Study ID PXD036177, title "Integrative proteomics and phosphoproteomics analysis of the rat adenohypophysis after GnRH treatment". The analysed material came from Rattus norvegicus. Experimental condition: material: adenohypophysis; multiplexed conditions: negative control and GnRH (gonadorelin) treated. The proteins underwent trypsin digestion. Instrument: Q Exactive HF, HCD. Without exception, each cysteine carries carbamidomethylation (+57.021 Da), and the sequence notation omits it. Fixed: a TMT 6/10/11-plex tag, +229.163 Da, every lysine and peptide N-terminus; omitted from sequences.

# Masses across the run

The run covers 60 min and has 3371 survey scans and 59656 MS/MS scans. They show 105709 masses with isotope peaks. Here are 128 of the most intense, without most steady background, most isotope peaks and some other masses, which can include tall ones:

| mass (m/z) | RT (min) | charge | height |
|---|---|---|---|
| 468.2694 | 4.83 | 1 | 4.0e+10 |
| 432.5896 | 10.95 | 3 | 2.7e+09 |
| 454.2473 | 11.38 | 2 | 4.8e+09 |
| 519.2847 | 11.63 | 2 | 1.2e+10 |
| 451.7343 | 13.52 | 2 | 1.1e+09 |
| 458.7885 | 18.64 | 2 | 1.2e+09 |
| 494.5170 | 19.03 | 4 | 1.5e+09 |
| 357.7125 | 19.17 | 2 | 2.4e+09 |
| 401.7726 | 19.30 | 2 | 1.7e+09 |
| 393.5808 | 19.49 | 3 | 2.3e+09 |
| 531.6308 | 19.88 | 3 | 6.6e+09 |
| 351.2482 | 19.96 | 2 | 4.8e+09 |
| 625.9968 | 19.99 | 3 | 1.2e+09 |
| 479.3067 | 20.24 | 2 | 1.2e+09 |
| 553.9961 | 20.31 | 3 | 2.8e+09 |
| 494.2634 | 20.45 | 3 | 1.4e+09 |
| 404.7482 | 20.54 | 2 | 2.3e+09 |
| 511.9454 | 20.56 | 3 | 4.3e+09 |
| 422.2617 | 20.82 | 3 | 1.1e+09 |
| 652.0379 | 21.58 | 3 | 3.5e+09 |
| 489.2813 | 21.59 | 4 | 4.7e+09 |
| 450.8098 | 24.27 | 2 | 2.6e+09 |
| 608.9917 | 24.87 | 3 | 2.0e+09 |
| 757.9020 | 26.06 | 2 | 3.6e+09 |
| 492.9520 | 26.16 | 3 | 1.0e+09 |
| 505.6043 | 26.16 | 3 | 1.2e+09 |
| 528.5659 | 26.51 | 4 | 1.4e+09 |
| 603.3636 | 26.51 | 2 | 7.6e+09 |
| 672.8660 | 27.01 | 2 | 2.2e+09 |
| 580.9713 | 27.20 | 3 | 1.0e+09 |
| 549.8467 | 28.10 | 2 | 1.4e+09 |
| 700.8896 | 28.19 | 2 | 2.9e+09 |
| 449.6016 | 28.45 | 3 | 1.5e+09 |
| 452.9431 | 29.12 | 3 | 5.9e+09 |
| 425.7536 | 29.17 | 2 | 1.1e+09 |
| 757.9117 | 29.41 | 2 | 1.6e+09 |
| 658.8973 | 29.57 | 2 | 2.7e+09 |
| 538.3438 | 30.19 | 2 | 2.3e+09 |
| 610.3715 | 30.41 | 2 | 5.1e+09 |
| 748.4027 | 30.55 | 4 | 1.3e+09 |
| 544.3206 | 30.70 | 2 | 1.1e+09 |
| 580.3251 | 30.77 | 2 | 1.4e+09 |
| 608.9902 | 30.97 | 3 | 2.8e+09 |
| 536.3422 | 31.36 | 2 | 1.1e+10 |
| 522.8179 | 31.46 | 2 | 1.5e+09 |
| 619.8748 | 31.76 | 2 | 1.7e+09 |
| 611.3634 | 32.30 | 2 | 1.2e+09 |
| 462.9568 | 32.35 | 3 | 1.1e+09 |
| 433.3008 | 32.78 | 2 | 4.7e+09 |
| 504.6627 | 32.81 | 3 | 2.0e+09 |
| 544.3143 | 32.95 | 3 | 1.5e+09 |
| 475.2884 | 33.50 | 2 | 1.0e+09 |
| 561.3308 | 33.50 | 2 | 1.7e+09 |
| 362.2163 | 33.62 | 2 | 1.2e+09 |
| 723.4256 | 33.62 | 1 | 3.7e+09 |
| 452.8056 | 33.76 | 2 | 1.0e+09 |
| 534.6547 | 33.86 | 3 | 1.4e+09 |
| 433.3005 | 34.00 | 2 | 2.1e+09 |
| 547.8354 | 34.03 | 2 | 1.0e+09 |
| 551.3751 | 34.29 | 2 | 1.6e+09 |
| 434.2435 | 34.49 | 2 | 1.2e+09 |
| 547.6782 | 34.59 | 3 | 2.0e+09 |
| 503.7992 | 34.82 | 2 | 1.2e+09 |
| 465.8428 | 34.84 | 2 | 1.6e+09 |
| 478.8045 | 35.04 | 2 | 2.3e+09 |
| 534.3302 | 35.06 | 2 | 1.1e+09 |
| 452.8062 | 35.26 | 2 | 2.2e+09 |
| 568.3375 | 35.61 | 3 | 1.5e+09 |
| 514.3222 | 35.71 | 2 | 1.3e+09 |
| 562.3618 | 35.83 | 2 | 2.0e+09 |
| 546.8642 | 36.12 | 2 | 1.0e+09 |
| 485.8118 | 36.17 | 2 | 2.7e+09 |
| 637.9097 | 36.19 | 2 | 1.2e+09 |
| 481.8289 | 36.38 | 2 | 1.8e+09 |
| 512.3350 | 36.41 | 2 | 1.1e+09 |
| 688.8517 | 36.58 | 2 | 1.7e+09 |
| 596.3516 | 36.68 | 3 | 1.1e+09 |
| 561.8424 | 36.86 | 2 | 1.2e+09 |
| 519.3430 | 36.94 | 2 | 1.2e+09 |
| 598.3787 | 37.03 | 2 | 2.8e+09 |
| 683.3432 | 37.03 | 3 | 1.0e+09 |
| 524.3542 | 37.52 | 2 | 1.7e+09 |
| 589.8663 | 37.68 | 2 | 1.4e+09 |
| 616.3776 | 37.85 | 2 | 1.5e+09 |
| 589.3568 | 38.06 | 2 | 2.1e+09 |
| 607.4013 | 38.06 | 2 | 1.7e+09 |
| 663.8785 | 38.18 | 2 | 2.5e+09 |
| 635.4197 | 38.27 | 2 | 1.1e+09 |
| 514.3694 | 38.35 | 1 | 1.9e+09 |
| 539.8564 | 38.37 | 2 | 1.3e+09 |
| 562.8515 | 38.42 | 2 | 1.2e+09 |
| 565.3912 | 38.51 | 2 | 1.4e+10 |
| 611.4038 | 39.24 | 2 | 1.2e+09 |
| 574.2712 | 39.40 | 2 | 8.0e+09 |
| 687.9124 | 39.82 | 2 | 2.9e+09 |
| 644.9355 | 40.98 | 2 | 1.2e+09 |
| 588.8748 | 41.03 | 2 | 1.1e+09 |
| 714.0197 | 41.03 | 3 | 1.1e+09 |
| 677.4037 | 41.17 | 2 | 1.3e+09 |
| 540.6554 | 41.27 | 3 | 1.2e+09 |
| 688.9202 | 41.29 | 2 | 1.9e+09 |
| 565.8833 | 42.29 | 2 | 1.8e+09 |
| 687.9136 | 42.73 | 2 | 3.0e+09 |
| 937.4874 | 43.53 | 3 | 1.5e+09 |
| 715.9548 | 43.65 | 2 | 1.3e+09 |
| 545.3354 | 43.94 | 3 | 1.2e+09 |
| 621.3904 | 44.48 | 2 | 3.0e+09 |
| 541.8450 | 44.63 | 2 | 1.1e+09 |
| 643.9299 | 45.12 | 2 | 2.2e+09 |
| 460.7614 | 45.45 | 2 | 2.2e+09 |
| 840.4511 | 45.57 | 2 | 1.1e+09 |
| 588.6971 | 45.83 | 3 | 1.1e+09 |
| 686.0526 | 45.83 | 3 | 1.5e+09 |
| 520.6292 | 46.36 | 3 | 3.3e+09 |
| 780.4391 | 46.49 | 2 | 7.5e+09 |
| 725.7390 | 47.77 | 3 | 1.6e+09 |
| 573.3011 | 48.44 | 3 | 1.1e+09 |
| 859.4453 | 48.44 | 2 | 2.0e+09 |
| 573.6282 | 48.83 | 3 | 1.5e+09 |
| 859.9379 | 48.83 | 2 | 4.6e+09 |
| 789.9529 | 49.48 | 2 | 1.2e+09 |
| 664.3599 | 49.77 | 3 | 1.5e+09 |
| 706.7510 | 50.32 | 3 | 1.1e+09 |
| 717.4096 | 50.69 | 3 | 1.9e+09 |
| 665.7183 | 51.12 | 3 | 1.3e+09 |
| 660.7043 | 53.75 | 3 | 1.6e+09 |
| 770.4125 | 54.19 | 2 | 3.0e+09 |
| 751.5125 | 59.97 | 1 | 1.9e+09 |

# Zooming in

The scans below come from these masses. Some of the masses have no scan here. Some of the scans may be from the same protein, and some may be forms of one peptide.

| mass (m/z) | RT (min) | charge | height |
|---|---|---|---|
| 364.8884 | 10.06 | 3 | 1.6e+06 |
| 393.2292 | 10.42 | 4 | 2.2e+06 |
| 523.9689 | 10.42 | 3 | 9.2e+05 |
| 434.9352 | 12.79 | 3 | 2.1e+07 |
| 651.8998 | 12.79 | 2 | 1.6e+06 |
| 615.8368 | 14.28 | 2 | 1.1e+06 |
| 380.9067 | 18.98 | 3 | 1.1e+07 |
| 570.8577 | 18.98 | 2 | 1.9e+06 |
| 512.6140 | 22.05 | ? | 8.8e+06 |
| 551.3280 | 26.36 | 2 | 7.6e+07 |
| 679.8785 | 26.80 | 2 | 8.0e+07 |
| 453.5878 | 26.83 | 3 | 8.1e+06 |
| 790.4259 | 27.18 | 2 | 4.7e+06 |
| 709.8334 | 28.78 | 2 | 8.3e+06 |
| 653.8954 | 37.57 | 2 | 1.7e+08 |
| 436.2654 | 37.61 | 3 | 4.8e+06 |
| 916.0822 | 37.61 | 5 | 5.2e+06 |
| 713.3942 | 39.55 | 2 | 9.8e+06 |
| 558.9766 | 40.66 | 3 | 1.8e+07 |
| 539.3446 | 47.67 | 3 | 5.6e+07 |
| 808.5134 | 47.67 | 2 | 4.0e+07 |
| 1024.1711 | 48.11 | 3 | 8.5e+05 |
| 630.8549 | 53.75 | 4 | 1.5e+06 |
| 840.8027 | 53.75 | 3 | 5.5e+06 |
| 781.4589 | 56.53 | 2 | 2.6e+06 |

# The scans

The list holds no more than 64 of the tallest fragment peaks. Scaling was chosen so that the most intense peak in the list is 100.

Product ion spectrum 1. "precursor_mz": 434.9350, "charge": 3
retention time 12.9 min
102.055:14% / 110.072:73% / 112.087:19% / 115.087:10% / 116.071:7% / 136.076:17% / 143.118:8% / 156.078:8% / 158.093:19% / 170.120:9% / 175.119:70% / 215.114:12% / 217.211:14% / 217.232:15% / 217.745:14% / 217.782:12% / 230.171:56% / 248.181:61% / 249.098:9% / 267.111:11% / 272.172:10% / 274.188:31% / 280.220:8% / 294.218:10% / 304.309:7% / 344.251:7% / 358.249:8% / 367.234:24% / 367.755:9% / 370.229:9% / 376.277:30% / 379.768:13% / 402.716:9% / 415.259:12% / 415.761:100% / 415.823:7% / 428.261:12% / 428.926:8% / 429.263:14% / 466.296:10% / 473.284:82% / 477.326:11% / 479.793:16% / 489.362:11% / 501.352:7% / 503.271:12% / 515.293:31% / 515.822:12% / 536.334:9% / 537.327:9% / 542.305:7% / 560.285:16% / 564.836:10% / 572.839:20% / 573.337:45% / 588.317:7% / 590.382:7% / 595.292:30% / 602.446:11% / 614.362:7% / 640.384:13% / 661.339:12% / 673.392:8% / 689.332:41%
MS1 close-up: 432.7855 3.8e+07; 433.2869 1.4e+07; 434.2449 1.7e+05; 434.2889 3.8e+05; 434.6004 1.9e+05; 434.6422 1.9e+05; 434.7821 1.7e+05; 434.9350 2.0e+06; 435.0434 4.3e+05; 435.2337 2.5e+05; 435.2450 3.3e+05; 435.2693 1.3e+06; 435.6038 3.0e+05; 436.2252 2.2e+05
Fragment matches: 175.119 y1 +R, 473.284 y5, 588.317 y6 +N(+0.98), 294.218 b1++ +K, 358.249 b2++ +Q, 415.761 b3++ +N(+0.98), 479.793 b5++ +GA, 536.334 b6++ +I, 564.836 b7++ +G, 158.093 y1-NH3, 215.114 y2-NH3, 428.926 parent-H2O+++, 429.263 parent-NH3+++, 112.087 immonium R-NH3, 230.171 intact tag
Candidate: KQN(+0.98)GAIGR - 99%

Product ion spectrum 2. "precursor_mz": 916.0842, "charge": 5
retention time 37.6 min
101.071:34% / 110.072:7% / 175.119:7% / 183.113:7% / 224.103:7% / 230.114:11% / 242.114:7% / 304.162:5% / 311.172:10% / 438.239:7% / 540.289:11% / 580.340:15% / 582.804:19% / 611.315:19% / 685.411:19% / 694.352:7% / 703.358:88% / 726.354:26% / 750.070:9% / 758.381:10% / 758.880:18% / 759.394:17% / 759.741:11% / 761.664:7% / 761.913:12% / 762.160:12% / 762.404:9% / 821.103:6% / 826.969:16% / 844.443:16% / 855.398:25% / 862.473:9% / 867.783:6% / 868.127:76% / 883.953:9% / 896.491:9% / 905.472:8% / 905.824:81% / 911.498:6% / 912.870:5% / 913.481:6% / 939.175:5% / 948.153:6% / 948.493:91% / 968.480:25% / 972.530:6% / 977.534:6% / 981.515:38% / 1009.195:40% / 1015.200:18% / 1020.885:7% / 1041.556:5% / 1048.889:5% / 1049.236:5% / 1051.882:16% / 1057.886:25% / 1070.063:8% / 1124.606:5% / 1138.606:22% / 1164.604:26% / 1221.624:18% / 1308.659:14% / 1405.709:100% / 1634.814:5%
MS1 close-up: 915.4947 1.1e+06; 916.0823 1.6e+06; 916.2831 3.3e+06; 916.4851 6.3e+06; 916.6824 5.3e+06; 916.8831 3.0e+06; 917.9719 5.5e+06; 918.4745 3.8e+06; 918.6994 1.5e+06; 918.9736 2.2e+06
Fragment matches: 175.119 y1 +R, 304.162 y2 +E, 540.289 y4 +HV, 726.354 y6 +GE, 855.398 y7 +E, 968.480 y8 +L, 1164.604 y10 +PV, 582.804 y10++, 1221.624 y11 +G, 611.315 y11++, 1308.659 y12 +S, 1405.709 y13 +P, 703.358 y13++, 1634.814 y15 +TQ, 580.340 b7++, 685.411 b9++ +PL, 826.969 b12++ +PAD, 977.534 b15++ +ATE, 1041.556 b16++ +Q, 1070.063 b17++ +G, 1138.606 b18++ +H, 759.394 b18+++, 844.443 b21+++ +PSA, 868.127 b22+++ +A, 905.824 b23+++ +I, 948.493 b24+++ +Q, 981.515 b25+++ +V, 1015.200 b26+++ +T, 1057.886 b27+++ +Q, 694.352 y13-H2O++, 758.381 y14-H2O++, 758.880 y14-NH3++, 224.103 internal PSG-H2O, 230.114 internal TQ, 242.114 internal PSG, 101.071 immonium Q, 110.072 immonium H
Candidate: DTGLGEKPLPADATEQGHPSAAIQVTQPSGPVLEGEHVER - 99%

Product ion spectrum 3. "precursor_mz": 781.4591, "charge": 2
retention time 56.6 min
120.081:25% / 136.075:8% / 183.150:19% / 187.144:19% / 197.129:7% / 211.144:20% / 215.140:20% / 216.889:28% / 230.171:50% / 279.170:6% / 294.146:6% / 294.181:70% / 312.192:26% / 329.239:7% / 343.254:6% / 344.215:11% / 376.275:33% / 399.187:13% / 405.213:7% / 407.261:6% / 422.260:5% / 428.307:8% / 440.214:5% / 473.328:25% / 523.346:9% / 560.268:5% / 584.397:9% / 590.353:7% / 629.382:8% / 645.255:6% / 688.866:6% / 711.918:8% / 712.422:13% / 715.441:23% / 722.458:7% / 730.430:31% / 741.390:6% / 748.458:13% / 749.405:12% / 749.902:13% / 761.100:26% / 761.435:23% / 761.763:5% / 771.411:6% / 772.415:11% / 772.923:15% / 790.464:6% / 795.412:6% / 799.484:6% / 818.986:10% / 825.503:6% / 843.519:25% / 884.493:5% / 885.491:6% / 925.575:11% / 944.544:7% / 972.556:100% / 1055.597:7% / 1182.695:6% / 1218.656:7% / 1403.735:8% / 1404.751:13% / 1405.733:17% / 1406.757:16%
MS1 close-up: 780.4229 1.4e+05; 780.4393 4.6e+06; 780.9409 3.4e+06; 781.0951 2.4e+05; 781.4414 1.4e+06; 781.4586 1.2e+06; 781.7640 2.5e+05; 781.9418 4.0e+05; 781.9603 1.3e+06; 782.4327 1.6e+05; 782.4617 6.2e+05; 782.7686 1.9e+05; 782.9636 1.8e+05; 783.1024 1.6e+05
Fragment matches: 279.170 y2 +LF, 590.353 y5 +PLT, 329.239 b1 +V, 428.307 b2 +V, 629.382 b4 +SN, 730.430 b5 +T, 843.519 b6 +I, 972.556 b7 +E, 1182.695 b9 +PL, 712.422 b5-H2O, 825.503 b6-H2O, 294.181 internal PLT-H2O, 312.192 internal PLT, 120.081 immonium F, 230.171 intact tag
Candidate: VVSNTIEPLTLF - 99%

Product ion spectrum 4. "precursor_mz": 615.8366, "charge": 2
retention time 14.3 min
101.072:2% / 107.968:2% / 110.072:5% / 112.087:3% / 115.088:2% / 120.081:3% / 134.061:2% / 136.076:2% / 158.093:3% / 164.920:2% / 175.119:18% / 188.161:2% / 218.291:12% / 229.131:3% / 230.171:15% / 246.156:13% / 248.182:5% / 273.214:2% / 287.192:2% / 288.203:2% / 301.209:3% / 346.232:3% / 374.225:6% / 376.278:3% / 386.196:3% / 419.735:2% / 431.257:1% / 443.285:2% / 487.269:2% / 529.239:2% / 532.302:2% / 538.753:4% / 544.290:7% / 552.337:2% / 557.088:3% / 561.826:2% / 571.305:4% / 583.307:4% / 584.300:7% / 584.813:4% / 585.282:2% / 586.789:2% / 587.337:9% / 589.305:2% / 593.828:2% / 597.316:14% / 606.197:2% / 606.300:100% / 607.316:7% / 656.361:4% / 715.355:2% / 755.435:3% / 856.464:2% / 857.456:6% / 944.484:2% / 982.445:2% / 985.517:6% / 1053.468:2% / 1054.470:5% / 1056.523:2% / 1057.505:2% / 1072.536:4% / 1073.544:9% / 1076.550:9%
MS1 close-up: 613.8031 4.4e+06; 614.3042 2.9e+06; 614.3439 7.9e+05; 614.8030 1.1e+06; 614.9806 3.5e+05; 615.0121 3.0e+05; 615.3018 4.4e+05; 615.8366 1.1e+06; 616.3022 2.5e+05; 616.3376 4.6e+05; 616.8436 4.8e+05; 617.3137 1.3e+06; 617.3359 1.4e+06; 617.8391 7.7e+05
Fragment matches: 175.119 y1 +R, 246.156 y2 +A, 857.456 y8, 944.484 y9 +S, 287.192 b1 +G, 374.225 b2 +S, 656.361 b5 +PAN, 755.435 b6 +V, 856.464 b7 +T, 985.517 b8 +E, 158.093 y1-NH3, 229.131 y2-NH3, 346.232 a2, 443.285 a3, 607.316 parent-NH3++, 112.087 immonium R-NH3, 230.171 intact tag
Candidate: GSPANVTEAR - 99%

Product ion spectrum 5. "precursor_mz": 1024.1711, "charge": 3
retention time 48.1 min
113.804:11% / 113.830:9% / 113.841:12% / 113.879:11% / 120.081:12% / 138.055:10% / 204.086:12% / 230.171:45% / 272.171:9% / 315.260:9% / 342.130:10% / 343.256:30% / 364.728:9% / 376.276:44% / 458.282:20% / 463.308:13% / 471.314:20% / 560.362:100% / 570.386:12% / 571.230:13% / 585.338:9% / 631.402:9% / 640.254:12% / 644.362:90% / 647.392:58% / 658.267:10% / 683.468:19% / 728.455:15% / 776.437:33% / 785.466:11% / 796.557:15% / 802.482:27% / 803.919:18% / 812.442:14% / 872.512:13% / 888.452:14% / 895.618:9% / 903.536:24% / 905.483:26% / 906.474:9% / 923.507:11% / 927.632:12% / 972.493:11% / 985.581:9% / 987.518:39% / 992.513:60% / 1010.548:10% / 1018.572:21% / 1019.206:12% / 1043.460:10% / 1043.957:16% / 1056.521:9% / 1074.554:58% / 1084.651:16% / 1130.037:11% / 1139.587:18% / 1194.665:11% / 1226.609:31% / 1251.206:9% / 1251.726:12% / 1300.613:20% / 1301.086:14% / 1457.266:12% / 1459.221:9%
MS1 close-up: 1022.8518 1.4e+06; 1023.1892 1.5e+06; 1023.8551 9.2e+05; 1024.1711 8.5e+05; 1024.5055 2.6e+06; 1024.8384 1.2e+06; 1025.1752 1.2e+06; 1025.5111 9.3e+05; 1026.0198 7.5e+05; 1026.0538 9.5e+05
Fragment matches: 376.276 y1 +K, 463.308 y2 +S, 560.362 y3 +P, 647.392 y4 +S, 776.437 y5 +E, 905.483 y6 +E, 992.513 y7 +S, 1139.587 y8 +F, 1226.609 y9 +S, 458.282 b2 +DL, 644.362 b3 +W, 888.452 b5 +PM(+15.99), 987.518 b6 +V, 1074.554 b7 +S, 272.171 y3-NH3++, 1010.548 b7-CH4SO, 342.130 internal PED, 658.267 internal PEDTQS, 120.081 immonium F, 230.171 intact tag
Candidate: DLWPM(+15.99)VSPEDTQSLSFSEESPSK - 98%

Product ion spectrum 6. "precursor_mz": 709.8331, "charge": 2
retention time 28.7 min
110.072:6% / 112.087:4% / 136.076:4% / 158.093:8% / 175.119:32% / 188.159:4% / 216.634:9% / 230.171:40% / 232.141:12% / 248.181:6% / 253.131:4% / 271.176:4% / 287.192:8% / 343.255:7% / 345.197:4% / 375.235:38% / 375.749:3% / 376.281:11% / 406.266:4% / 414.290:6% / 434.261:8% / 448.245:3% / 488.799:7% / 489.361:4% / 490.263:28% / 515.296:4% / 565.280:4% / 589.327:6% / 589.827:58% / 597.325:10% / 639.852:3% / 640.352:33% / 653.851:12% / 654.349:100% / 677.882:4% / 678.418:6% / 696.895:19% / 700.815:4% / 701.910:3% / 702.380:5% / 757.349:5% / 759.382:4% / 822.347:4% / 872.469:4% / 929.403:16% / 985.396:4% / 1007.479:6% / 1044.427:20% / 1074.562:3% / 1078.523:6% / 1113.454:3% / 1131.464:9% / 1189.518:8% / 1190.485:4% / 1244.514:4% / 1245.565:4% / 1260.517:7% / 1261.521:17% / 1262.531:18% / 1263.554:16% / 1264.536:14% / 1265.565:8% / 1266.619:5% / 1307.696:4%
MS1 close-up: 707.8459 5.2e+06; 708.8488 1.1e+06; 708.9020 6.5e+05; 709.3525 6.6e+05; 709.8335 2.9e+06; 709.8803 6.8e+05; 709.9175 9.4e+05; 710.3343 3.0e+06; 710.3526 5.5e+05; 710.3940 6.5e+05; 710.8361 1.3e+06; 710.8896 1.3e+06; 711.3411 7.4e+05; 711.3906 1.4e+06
Fragment matches: 175.119 y1 +R, 375.235 y3 +SI, 490.263 y4 +D, 822.347 y7 +CGD, 287.192 b1 +G, 434.261 b2 +F, 597.325 b3 +Y, 757.349 b4 +C, 929.403 b6 +GD, 1044.427 b7 +D, 1131.464 b8 +S, 158.093 y1-NH3, 271.176 y2-NH3, 1113.454 b8-H2O, 406.266 a2, 112.087 immonium R-NH3, 136.076 immonium Y, 230.171 intact tag
Candidate: GFYCGDDSIR - 99%

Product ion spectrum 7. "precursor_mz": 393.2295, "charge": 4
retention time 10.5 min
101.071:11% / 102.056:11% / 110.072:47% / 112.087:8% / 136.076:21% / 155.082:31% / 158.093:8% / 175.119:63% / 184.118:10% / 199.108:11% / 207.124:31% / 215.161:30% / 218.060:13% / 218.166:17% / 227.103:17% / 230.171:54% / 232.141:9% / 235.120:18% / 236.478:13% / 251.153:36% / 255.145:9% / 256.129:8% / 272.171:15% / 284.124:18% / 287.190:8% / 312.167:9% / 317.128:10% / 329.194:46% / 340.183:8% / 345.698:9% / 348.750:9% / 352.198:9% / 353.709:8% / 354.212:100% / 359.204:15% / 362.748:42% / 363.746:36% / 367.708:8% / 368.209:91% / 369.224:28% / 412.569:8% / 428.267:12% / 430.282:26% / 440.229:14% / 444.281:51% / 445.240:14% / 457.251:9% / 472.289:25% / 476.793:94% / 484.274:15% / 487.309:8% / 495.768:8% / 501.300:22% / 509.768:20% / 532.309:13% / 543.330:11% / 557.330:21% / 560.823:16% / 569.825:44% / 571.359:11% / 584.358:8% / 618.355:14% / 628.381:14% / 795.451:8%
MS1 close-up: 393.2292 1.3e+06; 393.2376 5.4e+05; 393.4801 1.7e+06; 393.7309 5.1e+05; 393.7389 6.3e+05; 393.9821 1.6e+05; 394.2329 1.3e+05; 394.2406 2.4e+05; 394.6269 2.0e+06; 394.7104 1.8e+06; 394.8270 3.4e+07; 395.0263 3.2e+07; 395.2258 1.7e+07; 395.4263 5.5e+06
Fragment matches: 175.119 y1 +R, 232.141 y2 +G, 329.194 y3 +P, 457.251 y4 +Q, 184.118 b1++ +H, 362.748 b2++ +K, 444.281 b3++ +Y, 557.330 b5++ +PE, 158.093 y1-NH3, 312.167 y3-NH3, 440.229 y4-NH3, 101.071 immonium Q, 102.056 immonium E, 110.072 immonium H, 112.087 immonium R-NH3, 136.076 immonium Y, 230.171 intact tag
Candidate: HKYPEQPGR - 99%

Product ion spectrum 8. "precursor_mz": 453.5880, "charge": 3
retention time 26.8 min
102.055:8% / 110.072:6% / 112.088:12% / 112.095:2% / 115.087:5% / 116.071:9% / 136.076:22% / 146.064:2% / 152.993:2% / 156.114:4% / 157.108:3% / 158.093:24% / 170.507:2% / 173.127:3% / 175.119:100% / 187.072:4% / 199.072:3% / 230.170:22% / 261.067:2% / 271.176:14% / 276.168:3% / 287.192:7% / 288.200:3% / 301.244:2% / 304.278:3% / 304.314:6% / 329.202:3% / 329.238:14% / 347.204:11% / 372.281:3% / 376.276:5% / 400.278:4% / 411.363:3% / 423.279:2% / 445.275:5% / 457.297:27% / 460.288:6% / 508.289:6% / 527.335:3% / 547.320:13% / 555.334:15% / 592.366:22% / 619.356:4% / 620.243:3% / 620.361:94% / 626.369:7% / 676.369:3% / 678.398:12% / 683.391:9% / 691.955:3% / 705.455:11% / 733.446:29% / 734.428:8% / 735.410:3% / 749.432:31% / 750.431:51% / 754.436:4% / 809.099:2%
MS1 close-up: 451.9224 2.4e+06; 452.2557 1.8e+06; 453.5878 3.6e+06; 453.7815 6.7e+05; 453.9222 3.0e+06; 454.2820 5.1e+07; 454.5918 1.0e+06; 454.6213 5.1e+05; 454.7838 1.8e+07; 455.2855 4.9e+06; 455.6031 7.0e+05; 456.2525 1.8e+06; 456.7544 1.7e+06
Fragment matches: 175.119 y1 +R, 276.168 y2 +T, 347.204 y3 +A, 460.288 y4 +L, 547.320 y5 +S, 676.369 y6 +E, 329.238 b1 +V, 555.334 b3 +PE, 626.369 b4 +A, 683.391 b5 +G, 157.108 y1-H2O, 158.093 y1-NH3, 301.244 a1, 527.335 a3, 102.055 immonium E, 112.088 immonium R-NH3, 230.170 intact tag
Candidate: VPEAGESLATR - 99%

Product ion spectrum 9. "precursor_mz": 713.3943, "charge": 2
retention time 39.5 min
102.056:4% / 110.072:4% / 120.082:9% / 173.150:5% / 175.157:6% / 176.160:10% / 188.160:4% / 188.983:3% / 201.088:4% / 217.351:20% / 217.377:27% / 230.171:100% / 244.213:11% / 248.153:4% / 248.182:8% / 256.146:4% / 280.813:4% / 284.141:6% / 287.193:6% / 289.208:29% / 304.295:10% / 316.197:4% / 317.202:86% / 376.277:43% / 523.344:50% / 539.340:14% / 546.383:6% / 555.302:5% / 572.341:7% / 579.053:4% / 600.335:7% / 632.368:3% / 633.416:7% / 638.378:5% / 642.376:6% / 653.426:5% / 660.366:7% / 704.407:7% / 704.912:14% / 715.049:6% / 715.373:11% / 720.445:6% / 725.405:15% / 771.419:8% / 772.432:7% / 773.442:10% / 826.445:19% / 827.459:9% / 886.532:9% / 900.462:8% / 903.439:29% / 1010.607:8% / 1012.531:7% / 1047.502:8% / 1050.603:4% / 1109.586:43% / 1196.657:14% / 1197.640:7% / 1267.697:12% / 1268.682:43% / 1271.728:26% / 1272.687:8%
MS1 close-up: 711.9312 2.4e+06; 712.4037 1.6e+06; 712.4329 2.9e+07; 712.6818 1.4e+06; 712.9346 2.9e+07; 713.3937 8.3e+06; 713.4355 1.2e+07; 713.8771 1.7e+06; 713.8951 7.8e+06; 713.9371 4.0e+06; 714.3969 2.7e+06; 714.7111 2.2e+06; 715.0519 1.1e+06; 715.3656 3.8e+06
Fragment matches: 376.277 y1 +K, 523.344 y2 +F, 638.378 y3 +D, 725.405 y4 +S, 826.445 y5 +T, 1012.531 y6 +W, 1109.586 y7 +P, 555.302 y7++, 317.202 b1 +S, 600.335 b3 +PW, 903.439 b6 +TSD, 289.208 a1, 572.341 a3, 256.146 internal PW-CO, 284.141 internal PW, 120.082 immonium F, 230.171 intact tag
Candidate: SPWTSDFK - 99%

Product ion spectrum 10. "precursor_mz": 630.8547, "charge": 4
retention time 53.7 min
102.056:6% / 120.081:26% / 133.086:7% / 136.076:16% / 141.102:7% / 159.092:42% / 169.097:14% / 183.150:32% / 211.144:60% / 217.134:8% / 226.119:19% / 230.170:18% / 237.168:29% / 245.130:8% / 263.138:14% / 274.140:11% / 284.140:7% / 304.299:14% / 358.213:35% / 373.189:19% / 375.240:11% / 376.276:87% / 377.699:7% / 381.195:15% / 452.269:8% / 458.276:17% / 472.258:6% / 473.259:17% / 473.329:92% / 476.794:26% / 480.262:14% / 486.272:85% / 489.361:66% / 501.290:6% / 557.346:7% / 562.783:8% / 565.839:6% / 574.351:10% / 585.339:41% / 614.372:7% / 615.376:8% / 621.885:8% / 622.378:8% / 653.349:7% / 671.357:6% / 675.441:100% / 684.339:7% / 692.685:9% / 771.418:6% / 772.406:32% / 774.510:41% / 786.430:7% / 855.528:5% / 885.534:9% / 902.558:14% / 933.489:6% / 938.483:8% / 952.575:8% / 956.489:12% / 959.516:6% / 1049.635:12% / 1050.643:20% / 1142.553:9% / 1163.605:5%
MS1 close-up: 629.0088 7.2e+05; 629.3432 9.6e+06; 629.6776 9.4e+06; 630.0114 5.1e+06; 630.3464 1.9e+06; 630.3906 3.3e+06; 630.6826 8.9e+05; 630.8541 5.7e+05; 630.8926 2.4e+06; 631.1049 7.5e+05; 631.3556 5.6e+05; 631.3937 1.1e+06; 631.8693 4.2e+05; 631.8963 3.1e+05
Fragment matches: 376.276 y1 +K, 473.329 y2 +P, 237.168 y2++, 855.528 y5 +PWV, 952.575 y6 +P, 476.794 y6++, 473.259 b2 +NE, 671.357 b4 +PT, 772.406 b5 +T, 956.489 b7 +PS, 653.349 b4-H2O, 938.483 b7-H2O, 381.195 internal PPW, 480.262 internal PPWV, 684.339 internal PSWLAE, 102.056 immonium E, 159.092 immonium W, 230.170 intact tag
Candidate: NEPTTPSWLAEIPPWVPK - 99%

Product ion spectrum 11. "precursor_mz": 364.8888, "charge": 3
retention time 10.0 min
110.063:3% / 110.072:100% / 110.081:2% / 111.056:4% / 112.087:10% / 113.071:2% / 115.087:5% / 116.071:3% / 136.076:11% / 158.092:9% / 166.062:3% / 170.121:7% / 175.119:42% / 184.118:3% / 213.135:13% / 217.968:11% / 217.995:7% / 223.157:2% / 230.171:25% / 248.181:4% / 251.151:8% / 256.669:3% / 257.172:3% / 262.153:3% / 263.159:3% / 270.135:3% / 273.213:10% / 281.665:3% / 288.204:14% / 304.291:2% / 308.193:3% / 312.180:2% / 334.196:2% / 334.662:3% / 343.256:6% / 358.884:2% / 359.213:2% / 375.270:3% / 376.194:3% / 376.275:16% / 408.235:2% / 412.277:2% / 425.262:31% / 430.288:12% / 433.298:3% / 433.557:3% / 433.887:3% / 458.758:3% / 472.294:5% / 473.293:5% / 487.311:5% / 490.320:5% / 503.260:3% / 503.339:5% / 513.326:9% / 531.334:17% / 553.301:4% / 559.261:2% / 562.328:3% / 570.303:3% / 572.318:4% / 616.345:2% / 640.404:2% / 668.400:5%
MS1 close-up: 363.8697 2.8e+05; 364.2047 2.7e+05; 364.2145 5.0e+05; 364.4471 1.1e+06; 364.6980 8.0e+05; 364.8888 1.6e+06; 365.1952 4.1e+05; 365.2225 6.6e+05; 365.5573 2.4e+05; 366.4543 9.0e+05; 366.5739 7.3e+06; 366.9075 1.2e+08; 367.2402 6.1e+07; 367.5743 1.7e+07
Fragment matches: 175.119 y1 +R, 288.204 y2 +L, 425.262 y3 +H, 213.135 y3++, 562.328 y4 +H, 281.665 y4++, 343.256 b1 +L, 430.288 b2 +S, 531.334 b3 +T, 668.400 b4 +H, 158.092 y1-NH3, 408.235 y3-NH3, 412.277 b2-H2O, 513.326 b3-H2O, 503.339 a3, 640.404 a4, 358.884 parent-H2O+++, 359.213 parent-NH3+++, 223.157 internal HL-CO, 251.151 internal HL, 110.072 immonium H, 112.087 immonium R-NH3, 230.171 intact tag
Candidate: LSTHHLR - 99%

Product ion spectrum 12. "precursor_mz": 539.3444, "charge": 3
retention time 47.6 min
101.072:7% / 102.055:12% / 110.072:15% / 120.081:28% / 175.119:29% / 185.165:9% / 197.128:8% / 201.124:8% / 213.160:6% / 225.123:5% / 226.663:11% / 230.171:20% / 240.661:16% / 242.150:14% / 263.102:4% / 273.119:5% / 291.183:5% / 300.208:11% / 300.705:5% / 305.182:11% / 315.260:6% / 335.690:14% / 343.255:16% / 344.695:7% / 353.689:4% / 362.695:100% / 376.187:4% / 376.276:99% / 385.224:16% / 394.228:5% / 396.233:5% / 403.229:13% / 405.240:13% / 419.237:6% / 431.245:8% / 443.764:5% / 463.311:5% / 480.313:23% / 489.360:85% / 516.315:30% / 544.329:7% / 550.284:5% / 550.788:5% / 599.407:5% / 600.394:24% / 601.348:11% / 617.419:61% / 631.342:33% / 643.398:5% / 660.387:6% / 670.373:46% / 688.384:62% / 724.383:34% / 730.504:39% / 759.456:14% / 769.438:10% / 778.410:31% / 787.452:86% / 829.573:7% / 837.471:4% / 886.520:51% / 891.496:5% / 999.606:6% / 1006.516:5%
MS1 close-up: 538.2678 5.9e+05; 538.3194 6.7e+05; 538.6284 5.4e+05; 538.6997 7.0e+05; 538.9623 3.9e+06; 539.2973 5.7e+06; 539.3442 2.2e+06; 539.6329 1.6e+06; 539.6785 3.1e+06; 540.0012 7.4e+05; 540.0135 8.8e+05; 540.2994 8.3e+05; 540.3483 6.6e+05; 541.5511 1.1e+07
Fragment matches: 376.276 y1 +K, 489.360 y2 +L, 617.419 y3 +Q, 730.504 y4 +L, 829.573 y5 +V, 431.245 b2 +SN, 544.329 b3 +L, 601.348 b4 +G, 688.384 b5 +S, 787.452 b6 +V, 886.520 b7 +V, 999.606 b8 +L, 599.407 y3-H2O, 600.394 y3-NH3, 670.373 b5-H2O, 769.438 b6-H2O, 660.387 a5, 759.456 a6, 185.165 internal VL-CO, 213.160 internal VL, 242.150 internal LQ, 101.072 immonium Q, 230.171 intact tag
Candidate: SNLGSVVLQLK - 99%
Probably mixed in: IHEDIFDIIDR, charge 3, m/z 538.96; its peaks: 175.119 y1, 403.229 y3, 480.313 b2, 516.315 y4, 631.342 y5, 724.383 b4, 778.410 y6, 837.471 b5, 891.496 y7, 1006.516 y8

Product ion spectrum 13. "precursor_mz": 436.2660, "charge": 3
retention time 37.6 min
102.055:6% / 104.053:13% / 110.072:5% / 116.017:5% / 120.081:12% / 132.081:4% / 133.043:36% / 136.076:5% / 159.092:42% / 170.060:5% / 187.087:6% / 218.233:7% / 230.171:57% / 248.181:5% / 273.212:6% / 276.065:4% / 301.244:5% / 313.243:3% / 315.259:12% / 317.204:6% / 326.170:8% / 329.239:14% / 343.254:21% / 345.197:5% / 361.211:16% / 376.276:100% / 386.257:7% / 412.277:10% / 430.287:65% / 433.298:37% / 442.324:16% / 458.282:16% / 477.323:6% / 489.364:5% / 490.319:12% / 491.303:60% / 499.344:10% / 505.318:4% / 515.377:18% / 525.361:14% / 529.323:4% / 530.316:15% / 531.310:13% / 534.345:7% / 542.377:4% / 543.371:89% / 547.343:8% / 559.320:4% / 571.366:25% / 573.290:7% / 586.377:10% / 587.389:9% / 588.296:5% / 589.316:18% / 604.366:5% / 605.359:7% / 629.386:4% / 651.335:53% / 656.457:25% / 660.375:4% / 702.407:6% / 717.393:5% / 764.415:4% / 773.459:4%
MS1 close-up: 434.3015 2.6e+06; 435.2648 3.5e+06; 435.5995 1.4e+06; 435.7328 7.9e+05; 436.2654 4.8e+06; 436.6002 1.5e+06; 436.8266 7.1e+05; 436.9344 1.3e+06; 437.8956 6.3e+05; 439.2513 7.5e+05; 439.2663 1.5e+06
Fragment matches: 376.276 y1 +K, 491.303 y2 +D, 651.335 y3 +C, 326.170 y3++, 764.415 y4 +L, 329.239 b1 +V, 430.287 b2 +T, 543.371 b3 +I, 656.457 b4 +L, 412.277 b2-H2O, 525.361 b3-H2O, 301.244 a1, 515.377 a3, 276.065 internal CD, 133.043 immonium C(cam), 230.171 intact tag
Candidate: VTILCDK - 98%

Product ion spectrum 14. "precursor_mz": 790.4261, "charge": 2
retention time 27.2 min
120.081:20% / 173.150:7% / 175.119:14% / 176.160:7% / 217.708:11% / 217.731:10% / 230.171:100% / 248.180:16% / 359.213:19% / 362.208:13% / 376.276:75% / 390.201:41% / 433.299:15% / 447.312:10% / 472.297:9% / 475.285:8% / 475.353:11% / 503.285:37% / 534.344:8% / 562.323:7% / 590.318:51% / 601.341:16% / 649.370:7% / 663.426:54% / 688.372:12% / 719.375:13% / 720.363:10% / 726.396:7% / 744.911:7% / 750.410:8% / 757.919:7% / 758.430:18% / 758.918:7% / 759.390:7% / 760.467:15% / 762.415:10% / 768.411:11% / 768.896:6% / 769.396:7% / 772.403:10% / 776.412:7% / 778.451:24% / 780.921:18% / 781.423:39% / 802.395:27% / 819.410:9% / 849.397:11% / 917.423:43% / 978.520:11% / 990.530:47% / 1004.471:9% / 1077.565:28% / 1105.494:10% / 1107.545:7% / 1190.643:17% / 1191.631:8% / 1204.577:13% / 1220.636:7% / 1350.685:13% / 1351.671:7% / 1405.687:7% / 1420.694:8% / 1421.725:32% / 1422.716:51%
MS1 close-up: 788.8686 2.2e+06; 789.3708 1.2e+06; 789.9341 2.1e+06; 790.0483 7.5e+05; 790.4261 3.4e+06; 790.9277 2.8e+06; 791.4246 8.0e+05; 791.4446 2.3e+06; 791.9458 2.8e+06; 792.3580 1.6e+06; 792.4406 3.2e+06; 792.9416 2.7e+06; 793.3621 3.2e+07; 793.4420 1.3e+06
Fragment matches: 376.276 y1 +K, 663.426 y4 +STV, 778.451 y5 +D, 990.530 y7 +PD, 1077.565 y8 +S, 1190.643 y9 +L, 390.201 b1 +C, 503.285 b2 +L, 590.318 b3 +S, 802.395 b5 +PD, 917.423 b6 +D, 1105.494 b8 +ST, 1204.577 b9 +V, 362.208 a1, 475.285 a2, 562.323 a3, 781.423 parent-H2O++, 230.171 intact tag
Candidate: CLSPDDSTVK - 99%

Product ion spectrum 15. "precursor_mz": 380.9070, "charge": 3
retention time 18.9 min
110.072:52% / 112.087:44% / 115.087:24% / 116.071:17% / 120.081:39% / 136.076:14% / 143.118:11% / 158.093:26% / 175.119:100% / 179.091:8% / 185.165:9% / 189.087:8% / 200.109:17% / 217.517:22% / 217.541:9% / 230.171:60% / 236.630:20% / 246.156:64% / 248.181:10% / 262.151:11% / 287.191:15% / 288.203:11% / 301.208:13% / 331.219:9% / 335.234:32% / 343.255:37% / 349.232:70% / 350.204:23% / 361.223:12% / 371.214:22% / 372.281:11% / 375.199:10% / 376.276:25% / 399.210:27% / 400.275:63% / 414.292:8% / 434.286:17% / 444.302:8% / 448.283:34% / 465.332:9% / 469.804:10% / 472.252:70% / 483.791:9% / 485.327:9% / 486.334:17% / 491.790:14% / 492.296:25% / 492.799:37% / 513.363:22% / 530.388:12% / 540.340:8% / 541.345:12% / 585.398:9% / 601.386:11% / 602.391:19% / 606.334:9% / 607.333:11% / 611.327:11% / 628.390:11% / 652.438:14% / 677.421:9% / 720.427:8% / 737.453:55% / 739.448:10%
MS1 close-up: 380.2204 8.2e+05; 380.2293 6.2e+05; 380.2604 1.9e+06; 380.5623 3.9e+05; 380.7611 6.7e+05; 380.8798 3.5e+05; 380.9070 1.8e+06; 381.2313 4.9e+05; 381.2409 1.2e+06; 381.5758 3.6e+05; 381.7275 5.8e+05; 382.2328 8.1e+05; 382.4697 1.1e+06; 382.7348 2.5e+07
Fragment matches: 175.119 y1 +R, 246.156 y2 +A, 375.199 y3 +E, 472.252 y4 +P, 236.630 y4++, 287.191 b1 +G, 400.275 b2 +L, 513.363 b3 +L, 335.234 b4++ +R, 448.283 b6++ +PE, 158.093 y1-NH3, 611.327 y5-NH3, 652.438 b4-NH3, 372.281 a2, 112.087 immonium R-NH3, 230.171 intact tag
Candidate: GLLRPEAR - 99%

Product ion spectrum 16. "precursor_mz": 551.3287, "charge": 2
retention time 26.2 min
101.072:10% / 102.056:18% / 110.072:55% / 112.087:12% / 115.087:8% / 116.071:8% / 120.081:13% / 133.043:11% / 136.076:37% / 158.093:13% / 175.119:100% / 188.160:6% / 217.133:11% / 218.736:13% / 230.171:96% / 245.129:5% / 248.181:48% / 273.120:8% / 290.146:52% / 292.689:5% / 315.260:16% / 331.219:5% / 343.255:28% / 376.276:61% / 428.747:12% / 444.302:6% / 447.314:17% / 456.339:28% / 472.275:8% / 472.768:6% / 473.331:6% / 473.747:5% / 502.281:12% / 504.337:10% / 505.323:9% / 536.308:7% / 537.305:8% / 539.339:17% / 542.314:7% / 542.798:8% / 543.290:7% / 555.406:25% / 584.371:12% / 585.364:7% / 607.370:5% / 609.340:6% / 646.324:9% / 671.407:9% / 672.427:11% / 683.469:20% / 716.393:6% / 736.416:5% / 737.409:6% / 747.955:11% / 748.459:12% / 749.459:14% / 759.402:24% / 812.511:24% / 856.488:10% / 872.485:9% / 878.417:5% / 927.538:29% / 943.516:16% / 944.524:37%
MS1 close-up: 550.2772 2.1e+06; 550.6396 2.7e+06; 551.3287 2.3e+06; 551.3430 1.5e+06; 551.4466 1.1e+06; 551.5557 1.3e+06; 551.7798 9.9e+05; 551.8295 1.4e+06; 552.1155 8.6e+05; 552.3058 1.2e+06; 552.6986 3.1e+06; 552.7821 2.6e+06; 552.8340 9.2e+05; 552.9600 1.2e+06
Fragment matches: 175.119 y1 +R, 290.146 y2 +D, 646.324 y5 +VQE, 759.402 y6 +L, 343.255 b1 +I, 456.339 b2 +L, 555.406 b3 +V, 683.469 b4 +Q, 812.511 b5 +E, 927.538 b6 +D, 158.093 y1-NH3, 273.120 y2-NH3, 315.260 a1, 101.072 immonium Q, 102.056 immonium E, 112.087 immonium R-NH3, 230.171 intact tag
Candidate: ILVQEDR - 98%

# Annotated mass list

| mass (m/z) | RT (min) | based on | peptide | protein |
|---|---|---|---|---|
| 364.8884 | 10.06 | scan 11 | LSTHHLR | Tbc1d20 |
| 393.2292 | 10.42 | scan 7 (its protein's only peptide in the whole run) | HKYPEQPGR | Rxra (rests on one peptide) |
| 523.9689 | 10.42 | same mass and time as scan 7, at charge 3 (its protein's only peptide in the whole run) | HKYPEQPGR | Rxra (rests on one peptide) |
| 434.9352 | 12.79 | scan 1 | KQN(+0.98)GAIGR | Dhx15 |
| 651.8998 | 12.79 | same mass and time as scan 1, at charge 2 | KQN(+0.98)GAIGR | Dhx15 |
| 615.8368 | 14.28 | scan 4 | GSPANVTEAR | Plpp2 |
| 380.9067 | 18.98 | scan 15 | GLLRPEAR | Tbc1d20 |
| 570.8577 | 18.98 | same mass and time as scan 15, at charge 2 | GLLRPEAR | Tbc1d20 |
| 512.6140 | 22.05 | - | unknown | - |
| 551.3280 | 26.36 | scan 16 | ILVQEDR | Map1a |
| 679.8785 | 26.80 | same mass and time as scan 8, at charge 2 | VPEAGESLATR | Map1a |
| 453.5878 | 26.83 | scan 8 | VPEAGESLATR | Map1a |
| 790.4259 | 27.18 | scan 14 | CLSPDDSTVK | Map1a |
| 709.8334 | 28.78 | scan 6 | GFYCGDDSIR | Plpp2 |
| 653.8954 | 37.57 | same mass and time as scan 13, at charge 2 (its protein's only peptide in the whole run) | VTILCDK | Pabpn1l (rests on one peptide) |
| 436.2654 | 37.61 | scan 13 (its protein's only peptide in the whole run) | VTILCDK | Pabpn1l (rests on one peptide) |
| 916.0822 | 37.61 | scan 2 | DTGLGEKPLPADATEQGHPSAAIQVTQPSGPVLEGEHVER | Map1a |
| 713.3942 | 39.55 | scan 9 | SPWTSDFK | Map1a |
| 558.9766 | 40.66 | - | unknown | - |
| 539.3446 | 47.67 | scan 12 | SNLGSVVLQLK | Dhx15 |
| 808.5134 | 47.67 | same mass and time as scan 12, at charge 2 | SNLGSVVLQLK | Dhx15 |
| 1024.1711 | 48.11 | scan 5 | DLWPM(+15.99)VSPEDTQSLSFSEESPSK | Map1a |
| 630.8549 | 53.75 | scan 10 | NEPTTPSWLAEIPPWVPK | Map1a |
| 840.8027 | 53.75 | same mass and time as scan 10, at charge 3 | NEPTTPSWLAEIPPWVPK | Map1a |
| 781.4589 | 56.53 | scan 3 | VVSNTIEPLTLF | Map1a |

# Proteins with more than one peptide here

- Scans 1 and 12: 2 peptides of RNA helicase (Dhx15, D3ZD97). These scans cover residues 409-416 and 506-516 of its 796 residues.
- Scans 2, 3, 5, 8, 9, 10, 14 and 16: 8 peptides of Microtubule-associated protein 1A (Map1a, P34926). These scans cover residues 179-190, 551-590, 978-987, 1172-1194, 1467-1473, 1715-1722, 1797-1814 and 1900-1910 of its 2774 residues.
- Scans 4 and 6: 2 peptides of Phospholipid phosphatase 2 (Plpp2, Q8K593). These scans cover residues 35-44 and 151-160 of its 276 residues.
- Scans 11 and 15: 2 peptides of TBC1 domain family member 20 (Tbc1d20, F7EVY6). These scans cover residues 168-174 and 346-353 of its 402 residues.